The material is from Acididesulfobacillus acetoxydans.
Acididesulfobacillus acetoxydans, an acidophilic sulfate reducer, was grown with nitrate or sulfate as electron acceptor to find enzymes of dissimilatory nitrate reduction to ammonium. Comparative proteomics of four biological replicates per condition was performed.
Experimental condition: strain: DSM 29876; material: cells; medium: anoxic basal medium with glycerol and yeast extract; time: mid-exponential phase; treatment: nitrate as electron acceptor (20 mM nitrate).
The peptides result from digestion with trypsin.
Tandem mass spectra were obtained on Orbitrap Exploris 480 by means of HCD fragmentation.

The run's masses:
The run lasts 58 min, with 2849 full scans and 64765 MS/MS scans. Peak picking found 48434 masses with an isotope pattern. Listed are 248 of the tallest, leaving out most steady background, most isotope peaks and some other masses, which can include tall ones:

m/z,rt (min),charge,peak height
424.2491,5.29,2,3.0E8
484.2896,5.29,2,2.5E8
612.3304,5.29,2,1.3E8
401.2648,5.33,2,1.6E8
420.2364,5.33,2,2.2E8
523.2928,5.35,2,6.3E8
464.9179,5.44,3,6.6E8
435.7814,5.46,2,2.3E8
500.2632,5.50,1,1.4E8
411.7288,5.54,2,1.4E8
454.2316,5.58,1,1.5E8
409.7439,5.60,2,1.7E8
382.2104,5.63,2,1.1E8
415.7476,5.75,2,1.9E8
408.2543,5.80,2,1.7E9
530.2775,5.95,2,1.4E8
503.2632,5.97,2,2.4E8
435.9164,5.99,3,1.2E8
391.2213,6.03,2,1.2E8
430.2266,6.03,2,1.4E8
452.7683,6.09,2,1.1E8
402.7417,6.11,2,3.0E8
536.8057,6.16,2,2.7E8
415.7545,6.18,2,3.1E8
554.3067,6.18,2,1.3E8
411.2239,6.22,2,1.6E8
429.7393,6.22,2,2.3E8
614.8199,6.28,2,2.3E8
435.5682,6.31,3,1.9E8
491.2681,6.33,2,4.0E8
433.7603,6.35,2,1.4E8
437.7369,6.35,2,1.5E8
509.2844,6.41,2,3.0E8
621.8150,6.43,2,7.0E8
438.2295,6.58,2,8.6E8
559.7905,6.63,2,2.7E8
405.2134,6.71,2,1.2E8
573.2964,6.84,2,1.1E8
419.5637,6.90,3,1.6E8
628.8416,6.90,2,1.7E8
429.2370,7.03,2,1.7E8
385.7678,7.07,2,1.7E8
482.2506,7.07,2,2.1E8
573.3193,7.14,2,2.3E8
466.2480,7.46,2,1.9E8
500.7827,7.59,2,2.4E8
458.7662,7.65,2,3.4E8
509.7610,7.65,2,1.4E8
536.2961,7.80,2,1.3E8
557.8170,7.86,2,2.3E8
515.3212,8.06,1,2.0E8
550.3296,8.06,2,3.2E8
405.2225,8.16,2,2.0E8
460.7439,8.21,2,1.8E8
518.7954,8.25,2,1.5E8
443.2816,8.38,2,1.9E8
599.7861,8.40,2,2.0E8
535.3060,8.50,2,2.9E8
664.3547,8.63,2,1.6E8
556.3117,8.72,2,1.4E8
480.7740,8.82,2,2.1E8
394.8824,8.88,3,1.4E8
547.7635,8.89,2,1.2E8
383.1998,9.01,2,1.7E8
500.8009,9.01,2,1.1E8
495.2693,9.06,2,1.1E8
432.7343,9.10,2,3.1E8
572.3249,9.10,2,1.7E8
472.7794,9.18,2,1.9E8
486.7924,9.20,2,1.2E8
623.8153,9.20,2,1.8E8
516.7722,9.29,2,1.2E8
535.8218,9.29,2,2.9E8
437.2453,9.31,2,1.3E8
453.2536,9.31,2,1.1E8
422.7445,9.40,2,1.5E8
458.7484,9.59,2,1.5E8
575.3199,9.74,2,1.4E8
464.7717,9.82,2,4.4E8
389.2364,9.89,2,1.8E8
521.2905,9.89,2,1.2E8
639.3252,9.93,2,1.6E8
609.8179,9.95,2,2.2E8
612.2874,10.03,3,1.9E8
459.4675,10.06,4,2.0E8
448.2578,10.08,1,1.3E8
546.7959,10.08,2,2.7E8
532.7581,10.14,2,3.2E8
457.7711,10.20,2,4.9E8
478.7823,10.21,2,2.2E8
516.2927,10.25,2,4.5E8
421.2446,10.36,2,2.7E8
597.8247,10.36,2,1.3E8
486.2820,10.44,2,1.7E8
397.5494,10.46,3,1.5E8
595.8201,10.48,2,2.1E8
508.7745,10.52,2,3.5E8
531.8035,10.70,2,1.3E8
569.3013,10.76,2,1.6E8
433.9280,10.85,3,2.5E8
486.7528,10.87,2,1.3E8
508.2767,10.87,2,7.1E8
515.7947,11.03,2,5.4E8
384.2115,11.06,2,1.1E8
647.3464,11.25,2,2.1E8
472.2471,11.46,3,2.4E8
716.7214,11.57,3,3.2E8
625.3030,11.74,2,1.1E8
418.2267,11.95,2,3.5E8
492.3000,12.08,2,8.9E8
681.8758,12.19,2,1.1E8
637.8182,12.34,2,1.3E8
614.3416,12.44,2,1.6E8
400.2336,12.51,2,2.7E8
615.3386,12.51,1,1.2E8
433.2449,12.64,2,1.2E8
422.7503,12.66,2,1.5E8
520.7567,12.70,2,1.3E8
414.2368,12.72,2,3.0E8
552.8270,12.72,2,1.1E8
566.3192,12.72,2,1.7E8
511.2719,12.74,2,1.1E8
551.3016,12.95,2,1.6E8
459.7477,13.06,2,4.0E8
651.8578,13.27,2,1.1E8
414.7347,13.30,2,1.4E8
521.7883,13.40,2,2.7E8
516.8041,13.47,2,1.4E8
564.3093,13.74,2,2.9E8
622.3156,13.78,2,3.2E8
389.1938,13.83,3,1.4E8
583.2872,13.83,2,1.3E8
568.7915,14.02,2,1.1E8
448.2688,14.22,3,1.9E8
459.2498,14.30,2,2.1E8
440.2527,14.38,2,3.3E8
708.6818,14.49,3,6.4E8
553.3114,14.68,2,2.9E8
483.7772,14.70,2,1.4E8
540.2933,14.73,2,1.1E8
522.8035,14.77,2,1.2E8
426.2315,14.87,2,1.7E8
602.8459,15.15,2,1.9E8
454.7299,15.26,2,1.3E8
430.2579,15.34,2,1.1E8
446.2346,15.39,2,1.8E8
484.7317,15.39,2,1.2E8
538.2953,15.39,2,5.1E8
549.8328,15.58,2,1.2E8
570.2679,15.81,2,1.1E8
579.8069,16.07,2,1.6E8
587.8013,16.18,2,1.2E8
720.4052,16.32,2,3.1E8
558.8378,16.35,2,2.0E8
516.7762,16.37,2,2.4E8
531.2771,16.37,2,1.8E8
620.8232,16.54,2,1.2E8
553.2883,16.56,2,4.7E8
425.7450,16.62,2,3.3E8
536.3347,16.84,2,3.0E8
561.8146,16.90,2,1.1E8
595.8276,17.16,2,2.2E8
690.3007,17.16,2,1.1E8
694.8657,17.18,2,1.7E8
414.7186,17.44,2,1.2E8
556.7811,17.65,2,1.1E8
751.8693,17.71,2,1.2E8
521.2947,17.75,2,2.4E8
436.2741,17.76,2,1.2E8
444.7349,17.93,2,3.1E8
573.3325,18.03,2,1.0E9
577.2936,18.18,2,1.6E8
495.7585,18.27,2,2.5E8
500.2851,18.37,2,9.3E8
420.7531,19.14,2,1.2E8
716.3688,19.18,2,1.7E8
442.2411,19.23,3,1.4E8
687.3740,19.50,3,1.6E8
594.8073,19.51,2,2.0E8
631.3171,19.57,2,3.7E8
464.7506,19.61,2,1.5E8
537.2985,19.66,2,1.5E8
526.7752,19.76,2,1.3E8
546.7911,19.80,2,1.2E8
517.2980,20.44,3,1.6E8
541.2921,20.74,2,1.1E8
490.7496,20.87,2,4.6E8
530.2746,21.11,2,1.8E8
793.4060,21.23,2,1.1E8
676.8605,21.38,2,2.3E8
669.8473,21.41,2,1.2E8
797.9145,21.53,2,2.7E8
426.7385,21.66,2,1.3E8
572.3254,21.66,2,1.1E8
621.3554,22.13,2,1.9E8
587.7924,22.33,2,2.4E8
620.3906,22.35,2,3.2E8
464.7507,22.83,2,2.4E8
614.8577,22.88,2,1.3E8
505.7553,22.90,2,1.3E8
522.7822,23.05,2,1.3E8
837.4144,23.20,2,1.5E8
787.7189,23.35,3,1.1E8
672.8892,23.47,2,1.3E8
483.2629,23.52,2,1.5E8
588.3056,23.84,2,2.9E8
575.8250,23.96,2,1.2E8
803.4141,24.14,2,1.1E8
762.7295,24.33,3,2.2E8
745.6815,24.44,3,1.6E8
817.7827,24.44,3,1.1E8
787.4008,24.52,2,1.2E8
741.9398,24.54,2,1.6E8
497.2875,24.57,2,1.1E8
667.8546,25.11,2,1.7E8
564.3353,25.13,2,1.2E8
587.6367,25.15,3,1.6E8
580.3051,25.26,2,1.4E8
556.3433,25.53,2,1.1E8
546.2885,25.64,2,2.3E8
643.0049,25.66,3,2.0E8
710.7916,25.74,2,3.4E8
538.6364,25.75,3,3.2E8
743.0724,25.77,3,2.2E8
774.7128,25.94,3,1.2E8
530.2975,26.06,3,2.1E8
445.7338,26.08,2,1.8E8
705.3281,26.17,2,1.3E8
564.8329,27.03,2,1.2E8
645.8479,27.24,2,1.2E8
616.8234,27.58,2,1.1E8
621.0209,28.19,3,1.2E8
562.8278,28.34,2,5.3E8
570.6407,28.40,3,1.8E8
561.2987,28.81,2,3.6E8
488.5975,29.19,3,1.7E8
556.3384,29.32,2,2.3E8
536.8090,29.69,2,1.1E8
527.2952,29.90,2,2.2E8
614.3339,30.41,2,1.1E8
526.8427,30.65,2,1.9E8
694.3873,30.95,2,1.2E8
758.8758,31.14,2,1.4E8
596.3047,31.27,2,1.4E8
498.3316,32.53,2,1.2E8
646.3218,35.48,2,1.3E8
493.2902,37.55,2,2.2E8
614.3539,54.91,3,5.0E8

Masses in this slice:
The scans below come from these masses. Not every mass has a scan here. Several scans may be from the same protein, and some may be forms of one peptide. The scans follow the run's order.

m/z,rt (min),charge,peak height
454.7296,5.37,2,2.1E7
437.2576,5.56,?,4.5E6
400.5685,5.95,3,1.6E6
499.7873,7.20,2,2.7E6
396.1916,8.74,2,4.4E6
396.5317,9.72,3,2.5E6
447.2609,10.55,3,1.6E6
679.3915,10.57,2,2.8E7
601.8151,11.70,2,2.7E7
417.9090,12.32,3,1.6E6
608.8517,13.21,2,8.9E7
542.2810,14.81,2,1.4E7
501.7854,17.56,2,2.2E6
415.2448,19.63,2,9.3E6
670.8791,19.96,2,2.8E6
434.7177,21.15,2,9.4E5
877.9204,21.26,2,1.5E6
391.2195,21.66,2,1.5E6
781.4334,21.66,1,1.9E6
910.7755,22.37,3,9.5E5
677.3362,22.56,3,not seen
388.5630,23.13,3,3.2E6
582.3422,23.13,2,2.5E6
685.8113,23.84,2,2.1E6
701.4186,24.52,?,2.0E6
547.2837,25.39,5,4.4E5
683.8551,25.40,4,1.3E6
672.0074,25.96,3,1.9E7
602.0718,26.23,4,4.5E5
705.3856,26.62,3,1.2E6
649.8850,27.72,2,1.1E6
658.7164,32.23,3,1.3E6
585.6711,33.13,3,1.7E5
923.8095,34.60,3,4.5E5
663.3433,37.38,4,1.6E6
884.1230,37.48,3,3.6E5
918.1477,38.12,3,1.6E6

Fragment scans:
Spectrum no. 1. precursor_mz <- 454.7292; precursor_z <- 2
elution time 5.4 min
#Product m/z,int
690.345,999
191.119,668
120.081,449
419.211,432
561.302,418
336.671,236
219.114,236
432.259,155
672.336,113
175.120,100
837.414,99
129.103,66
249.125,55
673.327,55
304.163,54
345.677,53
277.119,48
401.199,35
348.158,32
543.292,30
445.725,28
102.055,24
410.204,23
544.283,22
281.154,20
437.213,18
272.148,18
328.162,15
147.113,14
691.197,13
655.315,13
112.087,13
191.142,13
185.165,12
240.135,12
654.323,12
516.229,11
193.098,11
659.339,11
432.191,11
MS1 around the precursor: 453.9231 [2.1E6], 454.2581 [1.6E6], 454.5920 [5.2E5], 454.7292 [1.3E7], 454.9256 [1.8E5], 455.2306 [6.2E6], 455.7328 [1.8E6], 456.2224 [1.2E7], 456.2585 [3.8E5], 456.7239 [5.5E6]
Ions assigned: y1+ +R = 175.120 | y2+ +E = 304.163 | y3+ +K = 432.259 | y4+ +E = 561.302 | y4++ = 281.154 | y5+ +E = 690.345 | y5++ = 345.677 | y6+ +F = 837.414 | y6++ = 419.211 | b2+ +AF = 219.114 | b3+ +E = 348.158 | y4-H2O+ = 543.292 | y4-H2O++ = 272.148 | y5-H2O+ = 672.336 | y5-H2O++ = 336.671 | y6-H2O++ = 410.204 | a2+ = 191.119 | prec-H2O++ = 445.725 | internal FE-CO = 249.125 | internal FE = 277.119 | internal EEKE = 516.229 | immonium E = 102.055 | immonium R-NH3 = 112.087 | immonium F = 120.081
Possible peptides:
1) AFEEKER - 0.99

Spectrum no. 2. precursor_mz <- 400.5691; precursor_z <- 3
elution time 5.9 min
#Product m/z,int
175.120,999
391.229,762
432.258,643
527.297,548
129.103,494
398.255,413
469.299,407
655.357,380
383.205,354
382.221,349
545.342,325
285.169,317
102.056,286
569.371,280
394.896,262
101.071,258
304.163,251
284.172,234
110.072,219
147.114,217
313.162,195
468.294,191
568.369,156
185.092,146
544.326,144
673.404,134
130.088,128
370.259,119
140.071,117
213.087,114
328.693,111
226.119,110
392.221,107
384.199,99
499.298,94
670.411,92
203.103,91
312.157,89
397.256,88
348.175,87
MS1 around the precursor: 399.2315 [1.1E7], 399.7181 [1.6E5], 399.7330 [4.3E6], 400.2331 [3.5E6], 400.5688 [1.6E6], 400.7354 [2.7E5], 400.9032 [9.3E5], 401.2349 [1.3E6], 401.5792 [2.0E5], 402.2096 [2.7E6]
Ions assigned: y1+ +R = 175.120 | y2+ +E = 304.163 | y3+ +K = 432.258 | y4+ +I = 545.342 | y5+ +Q = 673.404 | b2+ +RQ = 285.169 | b3+ +L = 398.255 | b4+ +E = 527.297 | b5+ +Q = 655.357 | y5-NH3++ = 328.693 | a3+ = 370.259 | a4+ = 499.298 | prec-NH3+++ = 394.896 | immonium Q = 101.071 | immonium E = 102.056
Possible peptides:
1) RQLEQIKER - 0.99

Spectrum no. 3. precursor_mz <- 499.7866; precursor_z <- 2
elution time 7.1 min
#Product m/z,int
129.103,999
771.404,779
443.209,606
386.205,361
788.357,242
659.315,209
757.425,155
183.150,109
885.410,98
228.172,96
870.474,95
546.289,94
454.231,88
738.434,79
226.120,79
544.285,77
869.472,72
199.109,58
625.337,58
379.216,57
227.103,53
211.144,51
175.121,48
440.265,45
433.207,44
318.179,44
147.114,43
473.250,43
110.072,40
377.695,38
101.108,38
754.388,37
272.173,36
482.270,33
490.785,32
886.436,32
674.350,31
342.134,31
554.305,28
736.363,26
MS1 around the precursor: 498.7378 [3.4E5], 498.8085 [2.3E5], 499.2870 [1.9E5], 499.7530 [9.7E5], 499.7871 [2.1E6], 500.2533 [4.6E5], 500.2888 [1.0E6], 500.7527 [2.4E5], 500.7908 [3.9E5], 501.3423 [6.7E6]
Ions assigned: y1+ +K = 147.114 | y3+ +GN = 318.179 | y4+ +D = 433.207 | y5+ +L = 546.289 | y6+ +Q = 674.350 | y7+ +P = 771.404 | y7++ = 386.205 | y8+ +V = 870.474 | b2+ +KV = 228.172 | y1-H2O+ = 129.103 | y7-NH3++ = 377.695 | b2-NH3+ = 211.144 | a1+ = 101.108 | prec-H2O++ = 490.785 | internal PQLD = 454.231
Possible peptides:
1) KVPQLDGNK - 0.99
Probable second peptide in the scan: LPEDASNPR (2+), giving y1+ = 175.121 | y2+ = 272.173 | y4+ = 473.250 | y5+ = 544.285 | y6+ = 659.315 | y7+ = 788.357 | y8+ = 885.410

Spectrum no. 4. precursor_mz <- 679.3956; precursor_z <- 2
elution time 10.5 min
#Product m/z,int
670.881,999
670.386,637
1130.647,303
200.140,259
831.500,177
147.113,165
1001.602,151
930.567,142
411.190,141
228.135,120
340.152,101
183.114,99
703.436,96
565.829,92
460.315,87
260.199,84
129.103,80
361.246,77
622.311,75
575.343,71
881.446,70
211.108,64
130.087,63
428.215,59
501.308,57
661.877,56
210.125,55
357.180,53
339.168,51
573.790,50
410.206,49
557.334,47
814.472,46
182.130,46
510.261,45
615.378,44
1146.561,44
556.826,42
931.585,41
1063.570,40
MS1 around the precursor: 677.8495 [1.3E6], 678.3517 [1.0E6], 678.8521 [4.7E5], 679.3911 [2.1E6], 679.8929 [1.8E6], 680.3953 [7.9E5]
Ions assigned: y1+ +K = 147.113 | y2+ +I = 260.199 | y3+ +T = 361.246 | y4+ +V = 460.315 | y5+ +D = 575.343 | y6+ +K = 703.436 | y7+ +Q = 831.500 | y8+ +V = 930.567 | y9+ +A = 1001.602 | y9++ = 501.308 | y10+ +E = 1130.647 | y10++ = 565.829 | b2+ +QV = 228.135 | b3+ +E = 357.180 | b4+ +A = 428.215 | y1-H2O+ = 129.103 | y1-NH3+ = 130.087 | y5-H2O+ = 557.334 | y7-NH3+ = 814.472 | y10-H2O++ = 556.826 | b2-H2O+ = 210.125 | b2-NH3+ = 211.108 | b3-H2O+ = 339.168 | b3-NH3+ = 340.152 | b4-H2O+ = 410.206 | b4-NH3+ = 411.190 | b5-NH3+ = 510.261 | b8-NH3+ = 881.446 | a2+ = 200.140 | prec-H2O++ = 670.386 | prec-NH3++ = 670.881
Possible peptides:
1) QVEAVQKDVTIK - 0.99

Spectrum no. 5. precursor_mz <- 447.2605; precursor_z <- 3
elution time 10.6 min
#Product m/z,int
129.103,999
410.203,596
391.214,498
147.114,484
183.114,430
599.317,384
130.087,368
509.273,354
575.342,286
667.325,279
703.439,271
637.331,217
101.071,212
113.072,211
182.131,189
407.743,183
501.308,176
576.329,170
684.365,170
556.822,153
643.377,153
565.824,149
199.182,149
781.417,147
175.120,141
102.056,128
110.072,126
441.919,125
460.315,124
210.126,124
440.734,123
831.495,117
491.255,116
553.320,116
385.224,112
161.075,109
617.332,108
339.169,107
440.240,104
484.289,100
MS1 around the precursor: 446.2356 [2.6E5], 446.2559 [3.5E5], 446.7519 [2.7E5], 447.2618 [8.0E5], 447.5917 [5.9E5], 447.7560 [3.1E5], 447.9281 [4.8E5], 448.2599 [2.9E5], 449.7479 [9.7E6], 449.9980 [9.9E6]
Compared with scan 4, the neutral mass is about 18.02 Da lighter. Shared peaks include that scan's y1+, y4+, y5+, y6+, y7+ and y9++. Moved by the same mass, divided by the ion's charge: scan 4's b3+ to 339.169, b4+ to 410.203, y10++ to 556.822.
Ions assigned: y1+ +K = 147.114 | y4+ +VTI = 460.315 | y5+ +D = 575.342 | y6+ +K = 703.439 | y7+ +Q = 831.495 | y9++ +AV = 501.308 | y10++ +E[-18.0106] = 556.822 | b3+ +QVE[-18.0106] = 339.169 | b4+ +A = 410.203 | b5+ +V = 509.273 | b6+ +Q = 637.331 | b8++ +KD = 440.734 | y1-H2O+ = 129.103 | y1-NH3+ = 130.087 | y7-NH3++ = 407.743 | b2-H2O+ = 210.126 | b5-H2O+ = 491.255 | a1+ = 101.071
Possible peptides:
1) QVE[-18.0106]AVQKDVTIK - 0.85

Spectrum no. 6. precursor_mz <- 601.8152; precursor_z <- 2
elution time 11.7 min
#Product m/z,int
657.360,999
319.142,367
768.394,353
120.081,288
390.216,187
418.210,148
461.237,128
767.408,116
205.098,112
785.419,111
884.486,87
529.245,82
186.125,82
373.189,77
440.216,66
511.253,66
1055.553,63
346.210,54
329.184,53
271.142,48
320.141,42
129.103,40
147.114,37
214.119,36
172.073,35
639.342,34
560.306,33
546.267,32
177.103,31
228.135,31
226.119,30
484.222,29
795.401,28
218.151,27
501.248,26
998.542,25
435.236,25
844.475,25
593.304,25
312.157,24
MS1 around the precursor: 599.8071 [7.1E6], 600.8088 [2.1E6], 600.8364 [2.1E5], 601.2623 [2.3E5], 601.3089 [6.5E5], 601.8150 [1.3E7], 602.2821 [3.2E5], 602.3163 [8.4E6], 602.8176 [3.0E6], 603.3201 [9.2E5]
Ions assigned: y1+ +K = 147.114 | y2+ +A = 218.151 | y3+ +Q = 346.210 | y4+ +D = 461.237 | y5+ +V = 560.306 | y6+ +P = 657.360 | y6++ = 329.184 | y7+ +Q = 785.419 | y8+ +V = 884.486 | y10+ +GN = 1055.553 | b2+ +FG = 205.098 | b3+ +N = 319.142 | b4+ +V = 418.210 | b5+ +Q = 546.267 | y1-H2O+ = 129.103 | y7-H2O+ = 767.408 | y7-NH3+ = 768.394 | b5-NH3+ = 529.245 | a2+ = 177.103 | a4+ = 390.216 | prec-NH3++ = 593.304 | internal GN = 172.073 | internal NV-CO = 186.125 | internal NV = 214.119 | internal QP = 226.119 | internal VQ = 228.135 | internal GNV = 271.142 | internal PVD = 312.157 | internal QPVD = 440.216 | internal PVDQA = 511.253 | immonium F = 120.081
Possible peptides:
1) FGNVQPVDQAK - 0.99

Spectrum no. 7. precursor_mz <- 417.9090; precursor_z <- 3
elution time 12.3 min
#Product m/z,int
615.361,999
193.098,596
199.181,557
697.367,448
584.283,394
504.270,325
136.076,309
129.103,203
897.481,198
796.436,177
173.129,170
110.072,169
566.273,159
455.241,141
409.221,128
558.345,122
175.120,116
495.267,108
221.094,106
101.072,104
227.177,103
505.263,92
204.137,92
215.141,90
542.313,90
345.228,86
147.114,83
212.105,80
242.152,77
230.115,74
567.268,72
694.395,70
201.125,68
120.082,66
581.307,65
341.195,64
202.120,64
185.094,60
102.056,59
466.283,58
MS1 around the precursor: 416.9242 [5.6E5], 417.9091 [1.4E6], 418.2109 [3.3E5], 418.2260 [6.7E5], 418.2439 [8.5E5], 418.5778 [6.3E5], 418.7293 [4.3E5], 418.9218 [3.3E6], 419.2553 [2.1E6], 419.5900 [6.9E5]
Ions assigned: y1+ +K = 147.114 | y3+ +GH = 341.195 | y4+ +N = 455.241 | y5+ +E = 584.283 | y6+ +I = 697.367 | y7+ +V = 796.436 | y8+ +T = 897.481 | b2+ +LI = 227.177 | y1-H2O+ = 129.103 | y5-H2O+ = 566.273 | y9-H2O++ = 504.270 | a2+ = 199.181 | internal TV-CO = 173.129 | internal TV = 201.125 | internal QT-CO = 202.120 | internal QT-H2O = 212.105 | internal QT = 230.115 | internal IQ = 242.152 | immonium Q = 101.072 | immonium E = 102.056 | immonium H = 110.072
Possible peptides:
1) LIQTVIENGHK - 0.99

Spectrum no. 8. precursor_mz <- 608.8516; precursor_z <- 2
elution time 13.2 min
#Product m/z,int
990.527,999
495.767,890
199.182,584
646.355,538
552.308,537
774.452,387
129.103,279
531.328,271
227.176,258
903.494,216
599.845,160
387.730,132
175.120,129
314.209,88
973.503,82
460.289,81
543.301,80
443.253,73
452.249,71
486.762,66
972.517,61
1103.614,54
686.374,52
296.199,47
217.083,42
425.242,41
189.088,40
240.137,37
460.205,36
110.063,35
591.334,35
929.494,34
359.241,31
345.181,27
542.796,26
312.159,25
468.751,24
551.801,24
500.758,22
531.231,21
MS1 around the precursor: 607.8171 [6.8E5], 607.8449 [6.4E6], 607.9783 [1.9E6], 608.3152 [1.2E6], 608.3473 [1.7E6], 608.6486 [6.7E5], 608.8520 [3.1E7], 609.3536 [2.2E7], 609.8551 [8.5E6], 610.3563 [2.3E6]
Ions assigned: y1+ +R = 175.120 | y3+ +AI = 359.241 | y4+ +T = 460.289 | y5+ +A = 531.328 | y6+ +D = 646.355 | y7+ +K = 774.452 | y7++ = 387.730 | y8+ +E = 903.494 | y8++ = 452.249 | y9+ +S = 990.527 | y9++ = 495.767 | y10+ +L = 1103.614 | y10++ = 552.308 | b2+ +LL = 227.176 | b3+ +S = 314.209 | b4+ +E = 443.253 | b6+ +KD = 686.374 | b9+ +ATA = 929.494 | y9-H2O+ = 972.517 | y9-NH3+ = 973.503 | y9-H2O++ = 486.762 | y10-H2O++ = 543.301 | b3-H2O+ = 296.199 | b4-H2O+ = 425.242 | a2+ = 199.182 | prec-H2O++ = 599.845 | internal SE-CO = 189.088 | internal SE = 217.083 | internal SEK = 345.181 | internal SEKD = 460.205
Possible peptides:
1) LLSEKDATAIR - 0.99

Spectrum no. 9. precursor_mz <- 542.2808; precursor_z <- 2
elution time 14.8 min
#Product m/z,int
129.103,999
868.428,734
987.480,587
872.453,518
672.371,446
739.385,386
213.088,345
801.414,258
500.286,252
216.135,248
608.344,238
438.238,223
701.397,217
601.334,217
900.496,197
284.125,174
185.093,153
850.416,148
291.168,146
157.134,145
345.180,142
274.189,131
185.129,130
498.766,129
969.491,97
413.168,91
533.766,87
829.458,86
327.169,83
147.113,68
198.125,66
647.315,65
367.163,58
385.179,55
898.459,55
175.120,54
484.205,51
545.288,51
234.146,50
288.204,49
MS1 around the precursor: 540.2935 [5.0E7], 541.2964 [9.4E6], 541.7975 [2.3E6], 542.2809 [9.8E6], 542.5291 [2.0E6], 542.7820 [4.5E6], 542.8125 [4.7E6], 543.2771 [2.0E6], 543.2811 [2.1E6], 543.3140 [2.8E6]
Ions assigned: y1+ +K = 147.113 | y2+ +S = 234.146 | y3+ +G = 291.168 | y4+ +F = 438.238 | y6+ +GI = 608.344 | y7+ +M = 739.385 | y8+ +E = 868.428 | y9++ +K = 498.766 | b2+ +SK = 216.135 | b3+ +E = 345.180 | b8+ = 850.416 | y1-H2O+ = 129.103 | b2-H2O+ = 198.125 | b3-H2O+ = 327.169 | prec-NH3++ = 533.766
Possible peptides:
1) SKEMGIFGSK - 0.99

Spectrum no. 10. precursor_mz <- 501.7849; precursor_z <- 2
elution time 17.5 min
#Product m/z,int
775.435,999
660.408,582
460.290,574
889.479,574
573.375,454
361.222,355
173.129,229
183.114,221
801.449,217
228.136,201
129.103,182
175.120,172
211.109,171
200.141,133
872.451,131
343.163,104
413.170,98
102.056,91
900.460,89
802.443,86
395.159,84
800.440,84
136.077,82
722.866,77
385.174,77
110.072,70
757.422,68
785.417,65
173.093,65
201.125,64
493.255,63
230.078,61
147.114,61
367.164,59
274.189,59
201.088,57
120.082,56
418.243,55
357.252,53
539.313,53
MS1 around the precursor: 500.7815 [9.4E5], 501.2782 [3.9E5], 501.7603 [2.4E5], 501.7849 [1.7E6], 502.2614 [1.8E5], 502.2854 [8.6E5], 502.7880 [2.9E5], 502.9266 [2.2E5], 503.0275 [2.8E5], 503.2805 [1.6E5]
Ions assigned: y1+ +R = 175.120 | y2+ +V = 274.189 | y3+ +S = 361.222 | y4+ +V = 460.290 | y5+ +L = 573.375 | y6+ +S = 660.408 | y7+ +D = 775.435 | y8+ +N = 889.479 | b2+ +LN = 228.136 | b3+ +D = 343.163 | y7-H2O+ = 757.422 | y8-NH3+ = 872.451 | b2-NH3+ = 211.109 | b4-NH3+ = 413.170 | a2+ = 200.141 | internal SL-CO = 173.129 | internal SL-H2O = 183.114 | internal SL = 201.125 | internal ND = 230.078
Possible peptides:
1) LNDSLVSVR - 0.99

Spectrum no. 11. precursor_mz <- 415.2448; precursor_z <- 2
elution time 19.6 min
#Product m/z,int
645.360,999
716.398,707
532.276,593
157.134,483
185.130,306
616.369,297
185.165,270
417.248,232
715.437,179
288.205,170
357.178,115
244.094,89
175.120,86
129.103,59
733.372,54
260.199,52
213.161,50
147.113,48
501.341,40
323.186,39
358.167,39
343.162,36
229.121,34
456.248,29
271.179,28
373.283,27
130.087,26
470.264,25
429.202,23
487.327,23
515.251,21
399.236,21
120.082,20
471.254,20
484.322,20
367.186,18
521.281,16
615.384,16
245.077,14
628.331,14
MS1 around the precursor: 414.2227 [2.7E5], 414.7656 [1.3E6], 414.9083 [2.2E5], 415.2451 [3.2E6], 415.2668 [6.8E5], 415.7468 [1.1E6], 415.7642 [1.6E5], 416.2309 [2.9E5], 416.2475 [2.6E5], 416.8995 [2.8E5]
Ions assigned: y1+ +R = 175.120 | y2+ +I = 288.205 | y3+ +E = 417.248 | y4+ +D = 532.276 | y5+ +I = 645.360 | y5++ = 323.186 | y6+ +A = 716.398 | b2+ +LA = 185.130 | y2-NH3+ = 271.179 | y3-H2O+ = 399.236 | y4-NH3+ = 515.251 | y5-NH3+ = 628.331 | a2+ = 157.134 | internal ID = 229.121 | internal DE = 245.077 | internal AIDE = 429.202
Possible peptides:
1) LAIDEIR - 0.99

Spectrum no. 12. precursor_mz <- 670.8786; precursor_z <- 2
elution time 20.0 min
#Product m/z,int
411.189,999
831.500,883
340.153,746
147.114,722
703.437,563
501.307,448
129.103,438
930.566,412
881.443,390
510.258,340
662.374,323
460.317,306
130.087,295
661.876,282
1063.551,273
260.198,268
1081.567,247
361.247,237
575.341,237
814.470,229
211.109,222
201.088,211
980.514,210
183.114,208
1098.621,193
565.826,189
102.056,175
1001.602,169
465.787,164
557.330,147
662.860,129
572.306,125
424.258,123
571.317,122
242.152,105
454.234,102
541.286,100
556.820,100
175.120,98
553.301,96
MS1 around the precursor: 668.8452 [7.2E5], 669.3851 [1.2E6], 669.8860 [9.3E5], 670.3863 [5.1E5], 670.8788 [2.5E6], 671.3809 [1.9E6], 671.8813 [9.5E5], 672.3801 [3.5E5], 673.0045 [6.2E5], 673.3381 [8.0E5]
Relative to scan 4, the neutral mass is about 17.03 Da lighter. The peaks in common include that scan's y4+, y5+, y6+, y7+, y8+, y9+, y9++ and y10++. Moved by the same mass: scan 4's b3+ to 340.153, b4+ to 411.189.
Ions assigned: y1+ +K = 147.114 | y2+ +I = 260.198 | y3+ +T = 361.247 | y4+ +V = 460.317 | y5+ +D = 575.341 | y6+ +K = 703.437 | y7+ +Q = 831.500 | y8+ +V = 930.566 | y8++ = 465.787 | y9+ +A = 1001.602 | y9++ = 501.307 | y10++ +E = 565.826 | b2+ +[-17.0265]-QV = 211.109 | b3+ +E = 340.153 | b4+ +A = 411.189 | b5+ +V = 510.258 | b8+ +QKD = 881.443 | b9+ +V = 980.514 | b10+ +T = 1081.567 | b10++ = 541.286 | y1-H2O+ = 129.103 | y1-NH3+ = 130.087 | y5-H2O+ = 557.330 | y7-NH3+ = 814.470 | y10-H2O++ = 556.820 | b10-H2O+ = 1063.551 | a2+ = 183.114 | prec-H2O++ = 661.876 | internal EA = 201.088 | immonium E = 102.056 | prec-H2O++ isotope = 662.374
Possible peptides:
1) [-17.0265]-QVEAVQKDVTIK - 0.99

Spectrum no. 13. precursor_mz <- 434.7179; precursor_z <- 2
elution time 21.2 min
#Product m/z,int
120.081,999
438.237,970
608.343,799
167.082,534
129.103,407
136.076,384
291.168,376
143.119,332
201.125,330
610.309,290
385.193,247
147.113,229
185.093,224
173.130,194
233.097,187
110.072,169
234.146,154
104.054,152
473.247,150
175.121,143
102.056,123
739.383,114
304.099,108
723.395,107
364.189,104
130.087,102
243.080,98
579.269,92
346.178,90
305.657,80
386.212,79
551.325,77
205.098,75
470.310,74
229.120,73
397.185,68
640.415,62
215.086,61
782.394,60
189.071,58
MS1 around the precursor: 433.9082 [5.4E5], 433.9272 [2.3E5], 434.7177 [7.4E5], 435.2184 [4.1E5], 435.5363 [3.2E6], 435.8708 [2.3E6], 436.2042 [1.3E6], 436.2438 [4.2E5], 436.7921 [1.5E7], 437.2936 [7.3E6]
Compared with scan 9, the neutral mass is about 215.13 Da lighter. Recurring here: that scan's y1+, y2+, y3+, y4+, y6+ and y7+.
Ions assigned: y1+ +K = 147.113 | y2+ +S = 234.146 | y3+ +G = 291.168 | y4+ +F = 438.237 | y5+ +I = 551.325 | y6+ +G = 608.343 | y7+ +M = 739.383 | y1-H2O+ = 129.103 | y1-NH3+ = 130.087 | b2-H2O+ = 243.080 | a1+ = 102.056 | a2+ = 233.097 | internal MG = 189.071 | internal FG = 205.098 | immonium M = 104.054 | immonium F = 120.081
Possible peptides:
1) EMGIFGSK - 0.99

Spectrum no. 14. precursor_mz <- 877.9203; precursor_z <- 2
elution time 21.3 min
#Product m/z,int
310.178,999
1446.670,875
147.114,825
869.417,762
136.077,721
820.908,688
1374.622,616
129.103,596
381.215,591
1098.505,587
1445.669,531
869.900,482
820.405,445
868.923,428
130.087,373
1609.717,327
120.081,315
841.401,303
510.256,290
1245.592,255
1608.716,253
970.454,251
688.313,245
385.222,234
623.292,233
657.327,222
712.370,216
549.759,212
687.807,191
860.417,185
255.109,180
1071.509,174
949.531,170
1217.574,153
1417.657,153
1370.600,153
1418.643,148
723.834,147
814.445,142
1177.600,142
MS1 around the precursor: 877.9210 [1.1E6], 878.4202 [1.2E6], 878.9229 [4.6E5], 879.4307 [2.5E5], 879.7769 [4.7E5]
Ions assigned: y1+ +K = 147.114 | y2+ +Y = 310.178 | y3+ +A = 381.215 | y4+ +E = 510.256 | y5+ +F = 657.327 | y11+ = 1370.600 | y13++ +RL = 820.405 | b3+ +DRL = 385.222 | b6+ +PTE = 712.370 | b7+ +E = 841.401 | b8+ +E = 970.454 | b9+ +Q = 1098.505 | b9++ = 549.759 | b10+ +F = 1245.592 | b10++ = 623.292 | b11+ +E = 1374.622 | b11++ = 687.807 | b12+ +A = 1445.669 | b13+ +Y = 1608.716 | y1-H2O+ = 129.103 | y1-NH3+ = 130.087 | b2-NH3+ = 255.109 | a12+ = 1417.657 | prec-H2O++ = 868.923 | prec-NH3++ = 869.417 | immonium F = 120.081 | immonium Y = 136.077 | b11++ isotope = 688.313 | y13++ isotope = 820.908 | b12+ isotope = 1446.670 | b13+ isotope = 1609.717
Possible peptides:
1) DRLPTEEEQFEAYK - 0.99

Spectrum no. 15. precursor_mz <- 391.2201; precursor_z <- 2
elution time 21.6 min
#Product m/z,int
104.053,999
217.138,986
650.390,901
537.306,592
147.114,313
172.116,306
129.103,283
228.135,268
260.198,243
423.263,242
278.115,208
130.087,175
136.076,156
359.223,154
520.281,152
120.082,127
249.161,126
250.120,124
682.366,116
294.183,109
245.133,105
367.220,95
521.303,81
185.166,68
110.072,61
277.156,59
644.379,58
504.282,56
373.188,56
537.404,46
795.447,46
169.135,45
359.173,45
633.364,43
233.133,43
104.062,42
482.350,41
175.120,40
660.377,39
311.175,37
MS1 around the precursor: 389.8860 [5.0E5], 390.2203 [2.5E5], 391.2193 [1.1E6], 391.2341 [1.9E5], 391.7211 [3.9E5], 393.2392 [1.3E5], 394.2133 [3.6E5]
Ions assigned: y1+ +K = 147.114 | y2+ +L = 260.198 | y5+ +GYG = 537.306 | y6+ +L = 650.390 | b2+ +ML = 245.133 | y1-H2O+ = 129.103 | y1-NH3+ = 130.087 | y5-NH3+ = 520.281 | y6-NH3+ = 633.364 | a2+ = 217.138 | internal GYG = 278.115 | immonium M = 104.053 | immonium Y = 136.076
Possible peptides:
1) MLGYGLK - 0.95

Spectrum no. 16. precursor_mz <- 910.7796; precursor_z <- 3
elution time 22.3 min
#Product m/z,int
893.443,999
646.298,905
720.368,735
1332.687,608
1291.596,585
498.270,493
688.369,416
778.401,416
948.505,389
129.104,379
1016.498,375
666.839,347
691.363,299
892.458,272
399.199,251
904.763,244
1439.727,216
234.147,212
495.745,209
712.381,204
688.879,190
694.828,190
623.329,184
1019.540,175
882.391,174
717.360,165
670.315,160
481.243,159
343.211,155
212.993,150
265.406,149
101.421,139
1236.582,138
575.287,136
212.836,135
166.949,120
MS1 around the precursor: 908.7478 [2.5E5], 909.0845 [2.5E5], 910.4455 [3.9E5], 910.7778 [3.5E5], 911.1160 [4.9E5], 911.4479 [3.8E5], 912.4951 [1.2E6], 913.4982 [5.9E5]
Ions assigned: y2+ +SK = 234.147 | y7+ = 691.363 | y8+ +S = 778.401 | y10+ +GI = 948.505 | y11+ +A = 1019.540 | y14+ +PSE = 1332.687 | y14++ = 666.839 | y15++ +T = 717.360 | b5+ = 399.199 | b6+ +V = 498.270 | y1-H2O+ = 129.104 | b6-NH3+ = 481.243 | prec-NH3+++ = 904.763
Possible peptides:
1) AAAGQVPTAAEEAETPSEAGISGETGISK via the M+1 peak - 0.90

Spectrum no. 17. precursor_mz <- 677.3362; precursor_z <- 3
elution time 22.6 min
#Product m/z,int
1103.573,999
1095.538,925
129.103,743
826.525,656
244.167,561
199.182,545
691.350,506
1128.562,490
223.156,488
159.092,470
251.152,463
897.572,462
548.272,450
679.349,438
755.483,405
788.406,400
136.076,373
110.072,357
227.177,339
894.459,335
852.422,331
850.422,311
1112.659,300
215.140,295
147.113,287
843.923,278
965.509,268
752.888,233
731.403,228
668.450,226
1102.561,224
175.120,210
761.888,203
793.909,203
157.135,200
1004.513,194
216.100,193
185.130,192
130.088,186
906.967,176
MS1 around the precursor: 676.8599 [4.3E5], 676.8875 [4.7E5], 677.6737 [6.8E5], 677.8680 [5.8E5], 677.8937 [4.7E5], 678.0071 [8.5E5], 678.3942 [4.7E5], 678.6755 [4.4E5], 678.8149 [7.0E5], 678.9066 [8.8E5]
Ions assigned: y1+ +R = 175.120 | y9+ = 1095.538 | y9++ = 548.272 | b2+ +IA = 185.130 | a2+ = 157.135 | immonium H = 110.072 | immonium Y = 136.076 | immonium W = 159.092
Possible peptides:
1) IANYQM[+15.9949]VVPTTWNHSPR - 0.60

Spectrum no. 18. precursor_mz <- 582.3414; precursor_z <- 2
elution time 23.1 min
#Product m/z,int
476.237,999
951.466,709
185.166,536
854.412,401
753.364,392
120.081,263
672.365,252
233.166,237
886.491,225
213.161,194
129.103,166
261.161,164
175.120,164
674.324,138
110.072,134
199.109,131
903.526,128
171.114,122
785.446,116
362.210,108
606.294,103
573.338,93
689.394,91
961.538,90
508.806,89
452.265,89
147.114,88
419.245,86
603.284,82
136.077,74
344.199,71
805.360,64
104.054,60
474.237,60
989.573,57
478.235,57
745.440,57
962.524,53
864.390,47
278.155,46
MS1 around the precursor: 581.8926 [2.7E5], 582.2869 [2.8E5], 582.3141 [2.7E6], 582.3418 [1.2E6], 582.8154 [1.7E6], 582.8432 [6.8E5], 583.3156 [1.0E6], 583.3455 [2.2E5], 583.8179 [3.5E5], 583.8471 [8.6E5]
Ions assigned: y1+ +R = 175.120 | y3+ +PF = 419.245 | y6+ +GGR = 689.394 | y8+ +TI = 903.526 | y8++ = 452.265 | y9++ +L = 508.806 | b2+ +FL = 261.161 | b3+ +T = 362.210 | b7+ = 745.440 | b9+ +PF = 989.573 | y6-NH3+ = 672.365 | y7-NH3+ = 785.446 | y8-NH3+ = 886.491 | b3-H2O+ = 344.199 | a2+ = 233.166 | prec-H2O++ = 573.338 | immonium F = 120.081
Possible peptides:
1) FLTIGGRPFR - 0.99
Probable second peptide in the scan: IVPTFQEAMK (2+), giving y1+ = 147.114 | b2+ = 213.161 | y2+ = 278.155 | y4+ = 478.235 | y5+ = 606.294 | y6+ = 753.364 | y7+ = 854.412 | y8+ = 951.466

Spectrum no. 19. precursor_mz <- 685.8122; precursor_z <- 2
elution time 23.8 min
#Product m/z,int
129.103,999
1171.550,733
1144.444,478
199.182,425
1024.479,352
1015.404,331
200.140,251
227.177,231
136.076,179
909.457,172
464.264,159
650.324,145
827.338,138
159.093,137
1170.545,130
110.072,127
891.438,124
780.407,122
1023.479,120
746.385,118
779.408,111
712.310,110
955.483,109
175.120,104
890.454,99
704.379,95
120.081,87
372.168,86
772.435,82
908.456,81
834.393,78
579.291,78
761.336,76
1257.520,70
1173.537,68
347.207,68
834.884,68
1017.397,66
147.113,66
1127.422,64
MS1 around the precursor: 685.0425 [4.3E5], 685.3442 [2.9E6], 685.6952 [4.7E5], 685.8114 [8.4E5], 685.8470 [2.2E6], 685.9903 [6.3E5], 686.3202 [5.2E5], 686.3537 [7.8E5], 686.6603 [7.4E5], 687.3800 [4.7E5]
Ions assigned: y1+ +R = 175.120 | y5+ = 712.310 | y6+ +D = 827.338 | y8+ +GM = 1015.404 | y9+ +E = 1144.444 | y10+ +L = 1257.520 | b2+ +IL = 227.177 | y9-NH3+ = 1127.422 | a2+ = 199.182 | immonium Y = 136.076
Possible peptides:
1) ILEGMDNEYMR - 0.99
Probable second peptide in the scan: AKFDETVDAAFR (2+), giving b2+ = 200.140 | b3+ = 347.207 | y4+ = 464.264 | y5+ = 579.291 | y7+ = 779.408 | y8+ = 908.456 | y9+ = 1023.479 | y10+ = 1170.545

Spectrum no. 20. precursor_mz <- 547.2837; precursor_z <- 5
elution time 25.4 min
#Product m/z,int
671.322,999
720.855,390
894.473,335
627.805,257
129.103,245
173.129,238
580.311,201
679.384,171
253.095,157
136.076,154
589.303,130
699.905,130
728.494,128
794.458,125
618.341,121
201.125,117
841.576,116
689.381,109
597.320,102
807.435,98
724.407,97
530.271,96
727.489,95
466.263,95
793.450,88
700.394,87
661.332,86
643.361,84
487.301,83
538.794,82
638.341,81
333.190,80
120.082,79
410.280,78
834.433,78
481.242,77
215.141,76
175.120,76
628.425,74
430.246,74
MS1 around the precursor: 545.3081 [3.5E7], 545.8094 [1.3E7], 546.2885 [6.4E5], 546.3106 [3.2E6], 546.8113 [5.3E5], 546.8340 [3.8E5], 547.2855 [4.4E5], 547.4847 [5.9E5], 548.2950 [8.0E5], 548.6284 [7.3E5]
Ions assigned: y1+ +R = 175.120 | y3+ +AS = 333.190 | y10++ = 627.805 | y11++ +S = 671.322 | y12++ +V = 720.855 | b12++ = 597.320 | b13-NH3++ = 638.341 | internal PLAK = 410.280 | immonium Y = 136.076
Possible peptides:
1) QSDDPLAKLPAGVVSYEEKEKDASR - 0.90

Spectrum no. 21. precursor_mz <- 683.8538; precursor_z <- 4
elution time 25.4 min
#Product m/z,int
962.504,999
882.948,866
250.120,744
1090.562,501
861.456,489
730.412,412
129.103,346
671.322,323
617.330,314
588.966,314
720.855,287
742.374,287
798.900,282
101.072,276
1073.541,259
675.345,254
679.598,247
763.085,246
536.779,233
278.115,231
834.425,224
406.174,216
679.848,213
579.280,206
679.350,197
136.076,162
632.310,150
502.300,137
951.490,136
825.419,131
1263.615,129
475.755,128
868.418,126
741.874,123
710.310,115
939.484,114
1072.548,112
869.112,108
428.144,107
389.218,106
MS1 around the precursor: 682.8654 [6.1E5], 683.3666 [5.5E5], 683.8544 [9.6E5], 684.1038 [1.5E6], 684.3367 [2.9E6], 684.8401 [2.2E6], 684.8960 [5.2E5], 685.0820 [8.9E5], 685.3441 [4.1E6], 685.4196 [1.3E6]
Ions assigned: y8+ = 962.504 | y11++ +SYE = 671.322 | y12++ +V = 720.855 | y14++ +GV = 798.900 | y15++ +A = 834.425 | y16++ +P = 882.948 | y16+++ = 588.966 | y17++ +L = 939.484 | y21+++ = 763.085 | y9-H2O+ = 1073.541 | y15-H2O++ = 825.419 | b4-H2O+ = 428.144 | b7-NH3+ = 710.310 | b9-NH3+ = 951.490 | b9-H2O++ = 475.755 | a1+ = 101.072 | prec-H2O++++ = 679.350 | prec-NH3++++ = 679.598 | immonium Y = 136.076 | prec-NH3++++ isotope = 679.848
Possible peptides:
1) QSDDPLAKLPAGVVSYEEKEKDASR - 0.90
Probable second peptide in the scan: NYQTMLDLNAGK (2+), giving b2+ = 278.115 | y4+ = 389.218 | b3+ = 406.174 | y5+ = 502.300 | y6+ = 617.330 | y7+ = 730.412 | y8+ = 861.456 | y10+ = 1090.562

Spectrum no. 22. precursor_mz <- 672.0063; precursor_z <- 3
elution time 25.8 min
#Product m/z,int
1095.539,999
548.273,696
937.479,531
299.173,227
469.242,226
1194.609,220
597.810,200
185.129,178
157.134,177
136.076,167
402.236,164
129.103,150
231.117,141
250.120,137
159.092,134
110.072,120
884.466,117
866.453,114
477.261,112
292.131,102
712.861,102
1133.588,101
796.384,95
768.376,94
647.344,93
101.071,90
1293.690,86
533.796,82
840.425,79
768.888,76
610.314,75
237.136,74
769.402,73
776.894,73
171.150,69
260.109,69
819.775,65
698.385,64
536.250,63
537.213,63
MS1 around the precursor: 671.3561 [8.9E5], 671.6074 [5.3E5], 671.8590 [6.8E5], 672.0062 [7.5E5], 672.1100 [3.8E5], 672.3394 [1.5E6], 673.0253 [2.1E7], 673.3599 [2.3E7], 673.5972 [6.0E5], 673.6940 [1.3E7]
Ions assigned: y5+ = 610.314 | y6+ +W = 796.384 | y9+ +PTT = 1095.539 | y9++ = 548.273 | y10+ +V = 1194.609 | y10++ = 597.810 | y11+ +V = 1293.690 | y11++ = 647.344 | y12++ +M = 712.861 | y13++ +Q = 776.894 | b2+ +IA = 185.129 | b3+ +N = 299.173 | y13-NH3++ = 768.376 | a2+ = 157.134 | internal MV = 231.117 | internal QM = 260.109 | internal YQ = 292.131 | internal NYQM = 537.213 | immonium Q = 101.071 | immonium H = 110.072 | immonium Y = 136.076 | immonium W = 159.092
Possible peptides:
1) IANYQMVVPTTWNHSPR - 0.99

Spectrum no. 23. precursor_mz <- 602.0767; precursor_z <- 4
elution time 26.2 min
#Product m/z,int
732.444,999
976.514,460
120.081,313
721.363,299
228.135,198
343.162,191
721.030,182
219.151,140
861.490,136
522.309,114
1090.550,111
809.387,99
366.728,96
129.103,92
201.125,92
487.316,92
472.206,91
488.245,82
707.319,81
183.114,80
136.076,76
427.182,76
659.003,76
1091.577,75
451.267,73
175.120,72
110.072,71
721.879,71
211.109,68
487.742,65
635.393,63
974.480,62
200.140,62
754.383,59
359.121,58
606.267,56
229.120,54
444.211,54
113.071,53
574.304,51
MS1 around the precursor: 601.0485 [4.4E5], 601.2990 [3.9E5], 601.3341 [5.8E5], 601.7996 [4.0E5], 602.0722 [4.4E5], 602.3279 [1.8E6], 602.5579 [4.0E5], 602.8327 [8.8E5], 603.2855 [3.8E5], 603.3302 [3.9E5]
Ions assigned: y13++ = 721.879 | b2+ +KA = 200.140 | y1-H2O+ = 129.103 | b2-NH3+ = 183.114 | immonium F = 120.081
Possible peptides:
1) KATGELTGGFSDIVRNPTDALNK via the M+1 peak - 0.45

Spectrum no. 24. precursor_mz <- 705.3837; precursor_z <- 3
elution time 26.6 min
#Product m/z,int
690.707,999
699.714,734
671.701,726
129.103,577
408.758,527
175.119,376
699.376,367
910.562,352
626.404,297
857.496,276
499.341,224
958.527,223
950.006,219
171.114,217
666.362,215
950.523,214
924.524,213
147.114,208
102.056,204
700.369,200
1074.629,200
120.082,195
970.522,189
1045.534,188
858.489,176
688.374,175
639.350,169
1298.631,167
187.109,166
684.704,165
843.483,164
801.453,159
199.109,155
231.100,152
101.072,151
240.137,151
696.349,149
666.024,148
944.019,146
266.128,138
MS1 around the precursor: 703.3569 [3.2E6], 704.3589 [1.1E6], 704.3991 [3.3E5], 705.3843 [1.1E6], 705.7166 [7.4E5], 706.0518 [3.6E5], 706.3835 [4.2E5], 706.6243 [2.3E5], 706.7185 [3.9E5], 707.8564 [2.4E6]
Ions assigned: y1+ +R = 175.119 | y7++ = 408.758 | y14++ = 843.483 | y16++ +TE = 958.527 | y16+++ = 639.350 | y17+++ +P = 671.701 | b2+ +TP = 199.109 | b11+ = 1298.631 | b17++ = 970.522 | y16-NH3++ = 950.006 | a2+ = 171.114 | prec-H2O+++ = 699.376 | prec-NH3+++ = 699.714 | immonium E = 102.056
Possible peptides:
1) TPTEEIERLNDSLVSVRR - 0.60

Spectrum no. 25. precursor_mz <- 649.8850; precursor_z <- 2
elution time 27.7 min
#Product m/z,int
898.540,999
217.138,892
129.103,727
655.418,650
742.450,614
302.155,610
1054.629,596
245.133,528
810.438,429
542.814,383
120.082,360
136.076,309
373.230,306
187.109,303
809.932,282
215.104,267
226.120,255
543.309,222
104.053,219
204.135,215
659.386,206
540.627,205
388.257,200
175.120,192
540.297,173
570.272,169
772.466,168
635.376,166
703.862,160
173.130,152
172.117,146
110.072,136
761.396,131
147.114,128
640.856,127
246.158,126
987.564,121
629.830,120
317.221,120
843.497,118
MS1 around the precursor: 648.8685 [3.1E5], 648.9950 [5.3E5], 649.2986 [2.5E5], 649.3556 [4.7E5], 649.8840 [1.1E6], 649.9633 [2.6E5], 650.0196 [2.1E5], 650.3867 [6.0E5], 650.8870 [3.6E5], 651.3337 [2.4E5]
Ions assigned: y1+ +K = 147.114 | y2+ +G = 204.135 | y3+ +I = 317.221 | y4+ +A = 388.257 | y7+ +PGI = 655.418 | y8+ +S = 742.450 | y10+ +GV = 898.540 | y12+ +GV = 1054.629 | b2+ +ML = 245.133 | b3+ +G = 302.155 | y1-H2O+ = 129.103 | y2-NH3+ = 187.109 | a2+ = 217.138 | immonium M = 104.053
Possible peptides:
1) MLGVGVSPGIAIGK - 0.99

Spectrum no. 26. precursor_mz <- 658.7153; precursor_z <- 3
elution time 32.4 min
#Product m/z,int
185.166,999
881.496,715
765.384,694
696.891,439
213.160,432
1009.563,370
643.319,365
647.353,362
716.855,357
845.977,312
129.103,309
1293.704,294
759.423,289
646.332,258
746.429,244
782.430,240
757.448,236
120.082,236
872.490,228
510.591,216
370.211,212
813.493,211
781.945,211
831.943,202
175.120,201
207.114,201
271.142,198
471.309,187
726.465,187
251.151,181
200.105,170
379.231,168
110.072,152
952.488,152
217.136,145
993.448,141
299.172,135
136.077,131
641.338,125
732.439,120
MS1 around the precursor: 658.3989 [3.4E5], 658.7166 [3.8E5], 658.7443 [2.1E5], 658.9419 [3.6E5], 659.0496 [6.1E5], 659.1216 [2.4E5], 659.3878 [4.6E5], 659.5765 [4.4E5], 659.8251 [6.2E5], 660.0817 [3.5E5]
Ions assigned: y1+ +R = 175.120 | y7+ = 646.332 | y8+ +I = 759.423 | y9+ +L = 872.490 | y10+ +H = 1009.563 | y14+ = 1293.704 | y14++ = 647.353 | y15++ +V = 696.891 | y16++ +V = 746.429 | y17++ +A = 781.945 | y19++ +GA = 845.977 | y20++ +A = 881.496 | b2+ +VI = 213.160 | a2+ = 185.166 | internal AGA = 200.105 | internal HL = 251.151 | internal AGAA = 271.142 | internal GAAV = 299.172 | immonium H = 110.072
Possible peptides:
1) VIAGAAVVGAGVHLIGNAATGR - 0.99

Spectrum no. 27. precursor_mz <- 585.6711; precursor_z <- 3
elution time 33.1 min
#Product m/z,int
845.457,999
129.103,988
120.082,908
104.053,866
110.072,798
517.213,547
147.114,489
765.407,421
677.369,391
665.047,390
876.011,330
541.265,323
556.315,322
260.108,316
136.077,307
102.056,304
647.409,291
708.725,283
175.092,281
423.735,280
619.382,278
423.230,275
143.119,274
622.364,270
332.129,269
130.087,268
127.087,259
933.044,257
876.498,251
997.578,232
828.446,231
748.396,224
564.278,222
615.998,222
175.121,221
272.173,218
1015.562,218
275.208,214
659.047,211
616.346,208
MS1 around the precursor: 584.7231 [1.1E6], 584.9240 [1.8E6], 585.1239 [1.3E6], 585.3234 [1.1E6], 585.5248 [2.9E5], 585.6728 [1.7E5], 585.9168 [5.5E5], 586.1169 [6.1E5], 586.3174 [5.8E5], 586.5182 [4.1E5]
Ions assigned: y1+ +R = 175.121 | y2+ +P = 272.173 | y4+ +YE = 564.278 | y5+ +I = 677.369 | y6+ +A = 748.396 | y7+ +P = 845.457 | y7++ = 423.230 | y9+ +GL = 1015.562 | b7+ = 556.315 | a2+ = 143.119 | immonium E = 102.056 | immonium Y = 136.077 | y7++ isotope = 423.735
Possible peptides:
1) AVAAATAALGLPAIYEPR - 0.90

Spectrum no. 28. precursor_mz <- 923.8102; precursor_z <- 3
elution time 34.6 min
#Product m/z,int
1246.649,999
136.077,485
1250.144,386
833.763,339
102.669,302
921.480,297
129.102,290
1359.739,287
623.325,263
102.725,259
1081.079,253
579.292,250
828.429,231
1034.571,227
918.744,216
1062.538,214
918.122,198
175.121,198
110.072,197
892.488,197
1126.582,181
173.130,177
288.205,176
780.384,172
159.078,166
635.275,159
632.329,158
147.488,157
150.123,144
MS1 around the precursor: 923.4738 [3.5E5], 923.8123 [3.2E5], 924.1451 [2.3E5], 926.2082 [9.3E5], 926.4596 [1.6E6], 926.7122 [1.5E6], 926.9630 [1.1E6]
Ions assigned: y1+ +R = 175.121 | y4+ +EQF = 579.292 | y7+ +TQI = 921.480 | y8+ +I = 1034.571 | y10+ +PD = 1246.649 | y11+ +L = 1359.739 | b11+ = 1062.538 | b13-NH3++ = 623.325 | immonium H = 110.072
Possible peptides:
1) QPHQSSIVAGGVTM[+15.9949]LPDITQIEQFR via the M+1 peak - 0.80

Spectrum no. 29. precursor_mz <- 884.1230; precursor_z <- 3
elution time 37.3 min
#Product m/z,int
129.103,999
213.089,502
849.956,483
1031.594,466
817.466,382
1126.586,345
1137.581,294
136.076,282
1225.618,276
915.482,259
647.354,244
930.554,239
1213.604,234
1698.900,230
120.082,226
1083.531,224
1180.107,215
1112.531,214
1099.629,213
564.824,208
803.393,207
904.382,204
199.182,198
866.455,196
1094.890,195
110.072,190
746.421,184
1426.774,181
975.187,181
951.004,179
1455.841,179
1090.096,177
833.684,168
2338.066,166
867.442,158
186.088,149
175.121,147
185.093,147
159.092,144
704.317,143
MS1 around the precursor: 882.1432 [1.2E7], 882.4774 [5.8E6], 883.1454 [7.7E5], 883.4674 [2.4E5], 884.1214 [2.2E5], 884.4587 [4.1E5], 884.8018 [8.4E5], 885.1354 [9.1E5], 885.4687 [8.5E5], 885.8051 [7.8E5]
Ions assigned: y5+ = 647.354 | y6+ +V = 746.421 | y7+ +A = 817.466 | y8+ +L = 930.554 | y9+ +T = 1031.594 | y13+ = 1455.841 | y21++ = 1180.107 | b12++ = 704.317 | y1-H2O+ = 129.103 | immonium H = 110.072 | immonium F = 120.082 | immonium Y = 136.076
Possible peptides:
1) YKPDEFSVNDPDLVTLAVSHYIK - 0.90

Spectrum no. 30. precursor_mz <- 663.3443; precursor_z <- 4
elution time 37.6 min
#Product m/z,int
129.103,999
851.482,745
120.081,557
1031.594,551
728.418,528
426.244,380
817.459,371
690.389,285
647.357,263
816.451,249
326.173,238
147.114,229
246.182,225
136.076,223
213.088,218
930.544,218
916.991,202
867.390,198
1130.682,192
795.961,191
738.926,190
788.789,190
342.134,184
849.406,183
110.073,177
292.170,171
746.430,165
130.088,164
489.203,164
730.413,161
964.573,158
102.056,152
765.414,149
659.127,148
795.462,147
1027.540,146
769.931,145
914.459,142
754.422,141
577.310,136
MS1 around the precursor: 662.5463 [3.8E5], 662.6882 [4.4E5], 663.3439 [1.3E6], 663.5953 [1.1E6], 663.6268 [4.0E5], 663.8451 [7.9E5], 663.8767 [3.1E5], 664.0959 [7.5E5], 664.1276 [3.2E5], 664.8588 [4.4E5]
The same neutral mass as scan 29, in a different charge state and at about the same time. Recurring here: scan 29's y5+, y6+, y7+, y8+ and y9+.
Ions assigned: y1+ +K = 147.114 | y5+ = 647.357 | y6+ +V = 746.430 | y7+ +A = 817.459 | y8+ +L = 930.544 | y9+ +T = 1031.594 | y10+ +V = 1130.682 | y13++ +PDL = 728.418 | b2+ +YK = 292.170 | b7+ = 867.390 | y1-H2O+ = 129.103 | y1-NH3+ = 130.088 | internal PDL = 326.173 | internal PDE = 342.134 | internal PDEF = 489.203 | immonium E = 102.056 | immonium H = 110.073 | immonium F = 120.081 | immonium Y = 136.076
Possible peptides:
1) YKPDEFSVNDPDLVTLAVSHYIK - 0.90

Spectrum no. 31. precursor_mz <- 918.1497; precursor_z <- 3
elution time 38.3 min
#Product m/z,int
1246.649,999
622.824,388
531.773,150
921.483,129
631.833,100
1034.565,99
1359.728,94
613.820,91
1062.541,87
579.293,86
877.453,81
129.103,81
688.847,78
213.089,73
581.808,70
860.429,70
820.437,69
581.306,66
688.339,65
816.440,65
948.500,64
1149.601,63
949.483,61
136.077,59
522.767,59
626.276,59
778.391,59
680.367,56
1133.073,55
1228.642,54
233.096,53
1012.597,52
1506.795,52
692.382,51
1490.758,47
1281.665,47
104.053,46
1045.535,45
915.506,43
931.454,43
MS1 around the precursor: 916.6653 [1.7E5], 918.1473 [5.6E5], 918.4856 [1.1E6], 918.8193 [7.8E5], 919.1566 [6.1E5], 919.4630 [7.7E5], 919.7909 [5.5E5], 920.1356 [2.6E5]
Ions assigned: y4+ = 579.293 | y5+ +I = 692.382 | y6+ +Q = 820.437 | y7+ +T = 921.483 | y8+ +I = 1034.565 | y9+ +D = 1149.601 | y10+ +P = 1246.649 | y11+ +L = 1359.728 | y11++ = 680.367 | y12+ +M = 1490.758 | b7+ = 778.391 | b8+ +V = 877.453 | b9+ +A = 948.500 | b11+ +GG = 1062.541 | b11++ = 531.773 | b12++ +V = 581.306 | b13++ +T = 631.833 | b15+ +ML = 1506.795 | y10-H2O+ = 1228.642 | b8-NH3+ = 860.429 | b9-NH3+ = 931.454 | b11-H2O++ = 522.767 | b13-H2O++ = 622.824 | b14-H2O++ = 688.339 | b14-NH3++ = 688.847 | internal PD = 213.089 | internal TM = 233.096 | immonium M = 104.053 | b12++ isotope = 581.808
Possible peptides:
1) QPHQSSIVAGGVTMLPDITQIEQFR - 0.99

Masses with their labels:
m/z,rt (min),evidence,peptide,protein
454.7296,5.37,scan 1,AFEEKER,MttA/Hcf106 family (A0A8S0Y377)
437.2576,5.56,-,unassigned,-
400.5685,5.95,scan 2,RQLEQIKER,Phosphoenolpyruvate-protein phosphotransferase (A0A8S0XV93)
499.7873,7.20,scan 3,KVPQLDGNK,Ferredoxin hydrogenase (A0A8S0WEJ3)
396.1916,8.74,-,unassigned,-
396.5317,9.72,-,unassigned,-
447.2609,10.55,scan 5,QVE[-18.0106]AVQKDVTIK,Glutaredoxin-related protein (A0A8S0W7Q1)
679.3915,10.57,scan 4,QVEAVQKDVTIK,Glutaredoxin-related protein (A0A8S0W7Q1)
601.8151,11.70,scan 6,FGNVQPVDQAK,Ferredoxin hydrogenase (A0A8S0WWC6)
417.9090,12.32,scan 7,LIQTVIENGHK,Phosphoenolpyruvate-protein phosphotransferase (A0A8S0XV93)
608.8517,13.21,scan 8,LLSEKDATAIR,Glutaredoxin-related protein (A0A8S0W7Q1)
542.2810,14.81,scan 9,SKEMGIFGSK,Macro domain protein (A0A8S0Y1V8)
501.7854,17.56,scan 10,LNDSLVSVR,Phosphoenolpyruvate-protein phosphotransferase (A0A8S0XV93)
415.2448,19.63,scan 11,LAIDEIR,Macro domain protein (A0A8S0Y1V8)
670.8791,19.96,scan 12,[-17.0265]-QVEAVQKDVTIK,Glutaredoxin-related protein (A0A8S0W7Q1)
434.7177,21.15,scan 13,EMGIFGSK,Macro domain protein (A0A8S0Y1V8)
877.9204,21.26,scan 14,DRLPTEEEQFEAYK,Phosphoenolpyruvate-protein phosphotransferase (A0A8S0XV93)
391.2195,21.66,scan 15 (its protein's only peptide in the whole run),MLGYGLK,Polysaccharide biosynthesis C-terminal domain protein (A0A8S0W694) (rests on one peptide)
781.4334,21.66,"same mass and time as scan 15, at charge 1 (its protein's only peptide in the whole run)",MLGYGLK,Polysaccharide biosynthesis C-terminal domain protein (A0A8S0W694) (rests on one peptide)
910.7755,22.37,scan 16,AAAGQVPTAAEEAETPSEAGISGETGISK via the M+1 peak,3-isopropylmalate dehydratase (A0A8S0XX40)
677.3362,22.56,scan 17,IANYQM[+15.9949]VVPTTWNHSPR (uncertain),"Ferredoxin hydrogenase (A0A8S0WWC6), if the peptide is right"
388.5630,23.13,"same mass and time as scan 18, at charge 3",FLTIGGRPFR,Ferredoxin hydrogenase (A0A8S0WEJ3)
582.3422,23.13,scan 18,FLTIGGRPFR,Ferredoxin hydrogenase (A0A8S0WEJ3)
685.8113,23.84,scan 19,ILEGMDNEYMR,Phosphoenolpyruvate-protein phosphotransferase (A0A8S0XV93)
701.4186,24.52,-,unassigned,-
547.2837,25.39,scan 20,QSDDPLAKLPAGVVSYEEKEKDASR,MttA/Hcf106 family (A0A8S0Y377)
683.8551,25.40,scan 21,QSDDPLAKLPAGVVSYEEKEKDASR,MttA/Hcf106 family (A0A8S0Y377)
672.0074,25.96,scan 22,IANYQMVVPTTWNHSPR,Ferredoxin hydrogenase (A0A8S0WWC6)
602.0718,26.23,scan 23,KATGELTGGFSDIVRNPTDALNK via the M+1 peak (only a guess),"MttA/Hcf106 family (A0A8S0Y377), if the peptide is right"
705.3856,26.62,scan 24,TPTEEIERLNDSLVSVRR (uncertain),"Phosphoenolpyruvate-protein phosphotransferase (A0A8S0XV93), if the peptide is right"
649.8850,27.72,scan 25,MLGVGVSPGIAIGK,Phosphoenolpyruvate-protein phosphotransferase (A0A8S0XV93)
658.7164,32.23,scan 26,VIAGAAVVGAGVHLIGNAATGR,Ferredoxin hydrogenase (A0A8S0WEJ3)
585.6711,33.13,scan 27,AVAAATAALGLPAIYEPR,Ferredoxin hydrogenase (A0A8S0WEJ3)
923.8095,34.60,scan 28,QPHQSSIVAGGVTM[+15.9949]LPDITQIEQFR via the M+1 peak (uncertain),"Ferredoxin hydrogenase (A0A8S0WWC6), if the peptide is right"
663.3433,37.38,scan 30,YKPDEFSVNDPDLVTLAVSHYIK,Ferredoxin hydrogenase (A0A8S0WWC6)
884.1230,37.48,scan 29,YKPDEFSVNDPDLVTLAVSHYIK,Ferredoxin hydrogenase (A0A8S0WWC6)
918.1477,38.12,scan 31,QPHQSSIVAGGVTMLPDITQIEQFR,Ferredoxin hydrogenase (A0A8S0WWC6)

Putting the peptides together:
- Scans 1, 20 and 21: 2 peptides of MttA/Hcf106 family (DEACI_2413, A0A8S0Y377). These scans cover residues 61-67 and 123-147 of its 147 residues. Scan 23 may belong here too.
- Scans 2, 7, 10, 14, 19 and 25: 6 peptides of Phosphoenolpyruvate-protein phosphotransferase (DEACI_0757, A0A8S0XV93). These scans cover residues 1-14, 40-57, 109-119, 300-313 and 479-489 of its 565 residues. Scan 24 may belong here too.
- Scans 3, 18, 26 and 27: 4 peptides of Ferredoxin hydrogenase (DEACI_0834, A0A8S0WEJ3). These scans cover residues 20-37, 126-135, 205-213 and 331-352 of its 373 residues.
- Scans 4, 5, 8 and 12: 2 peptides of Glutaredoxin-related protein (DEACI_1336, A0A8S0W7Q1). These scans cover residues 4-14 and 132-143 of its 149 residues.
- Scans 6, 22, 29, 30 and 31: 4 peptides of Ferredoxin hydrogenase (DEACI_0833, A0A8S0WWC6). These scans cover residues 155-177, 196-220, 287-297 and 445-461 of its 519 residues. Scans 17 and 28 may belong here too.
- Scans 9, 11 and 13: 3 peptides of Macro domain protein (DEACI_0411, A0A8S0Y1V8). These scans cover residues 2-11 and 144-150 of its 183 residues.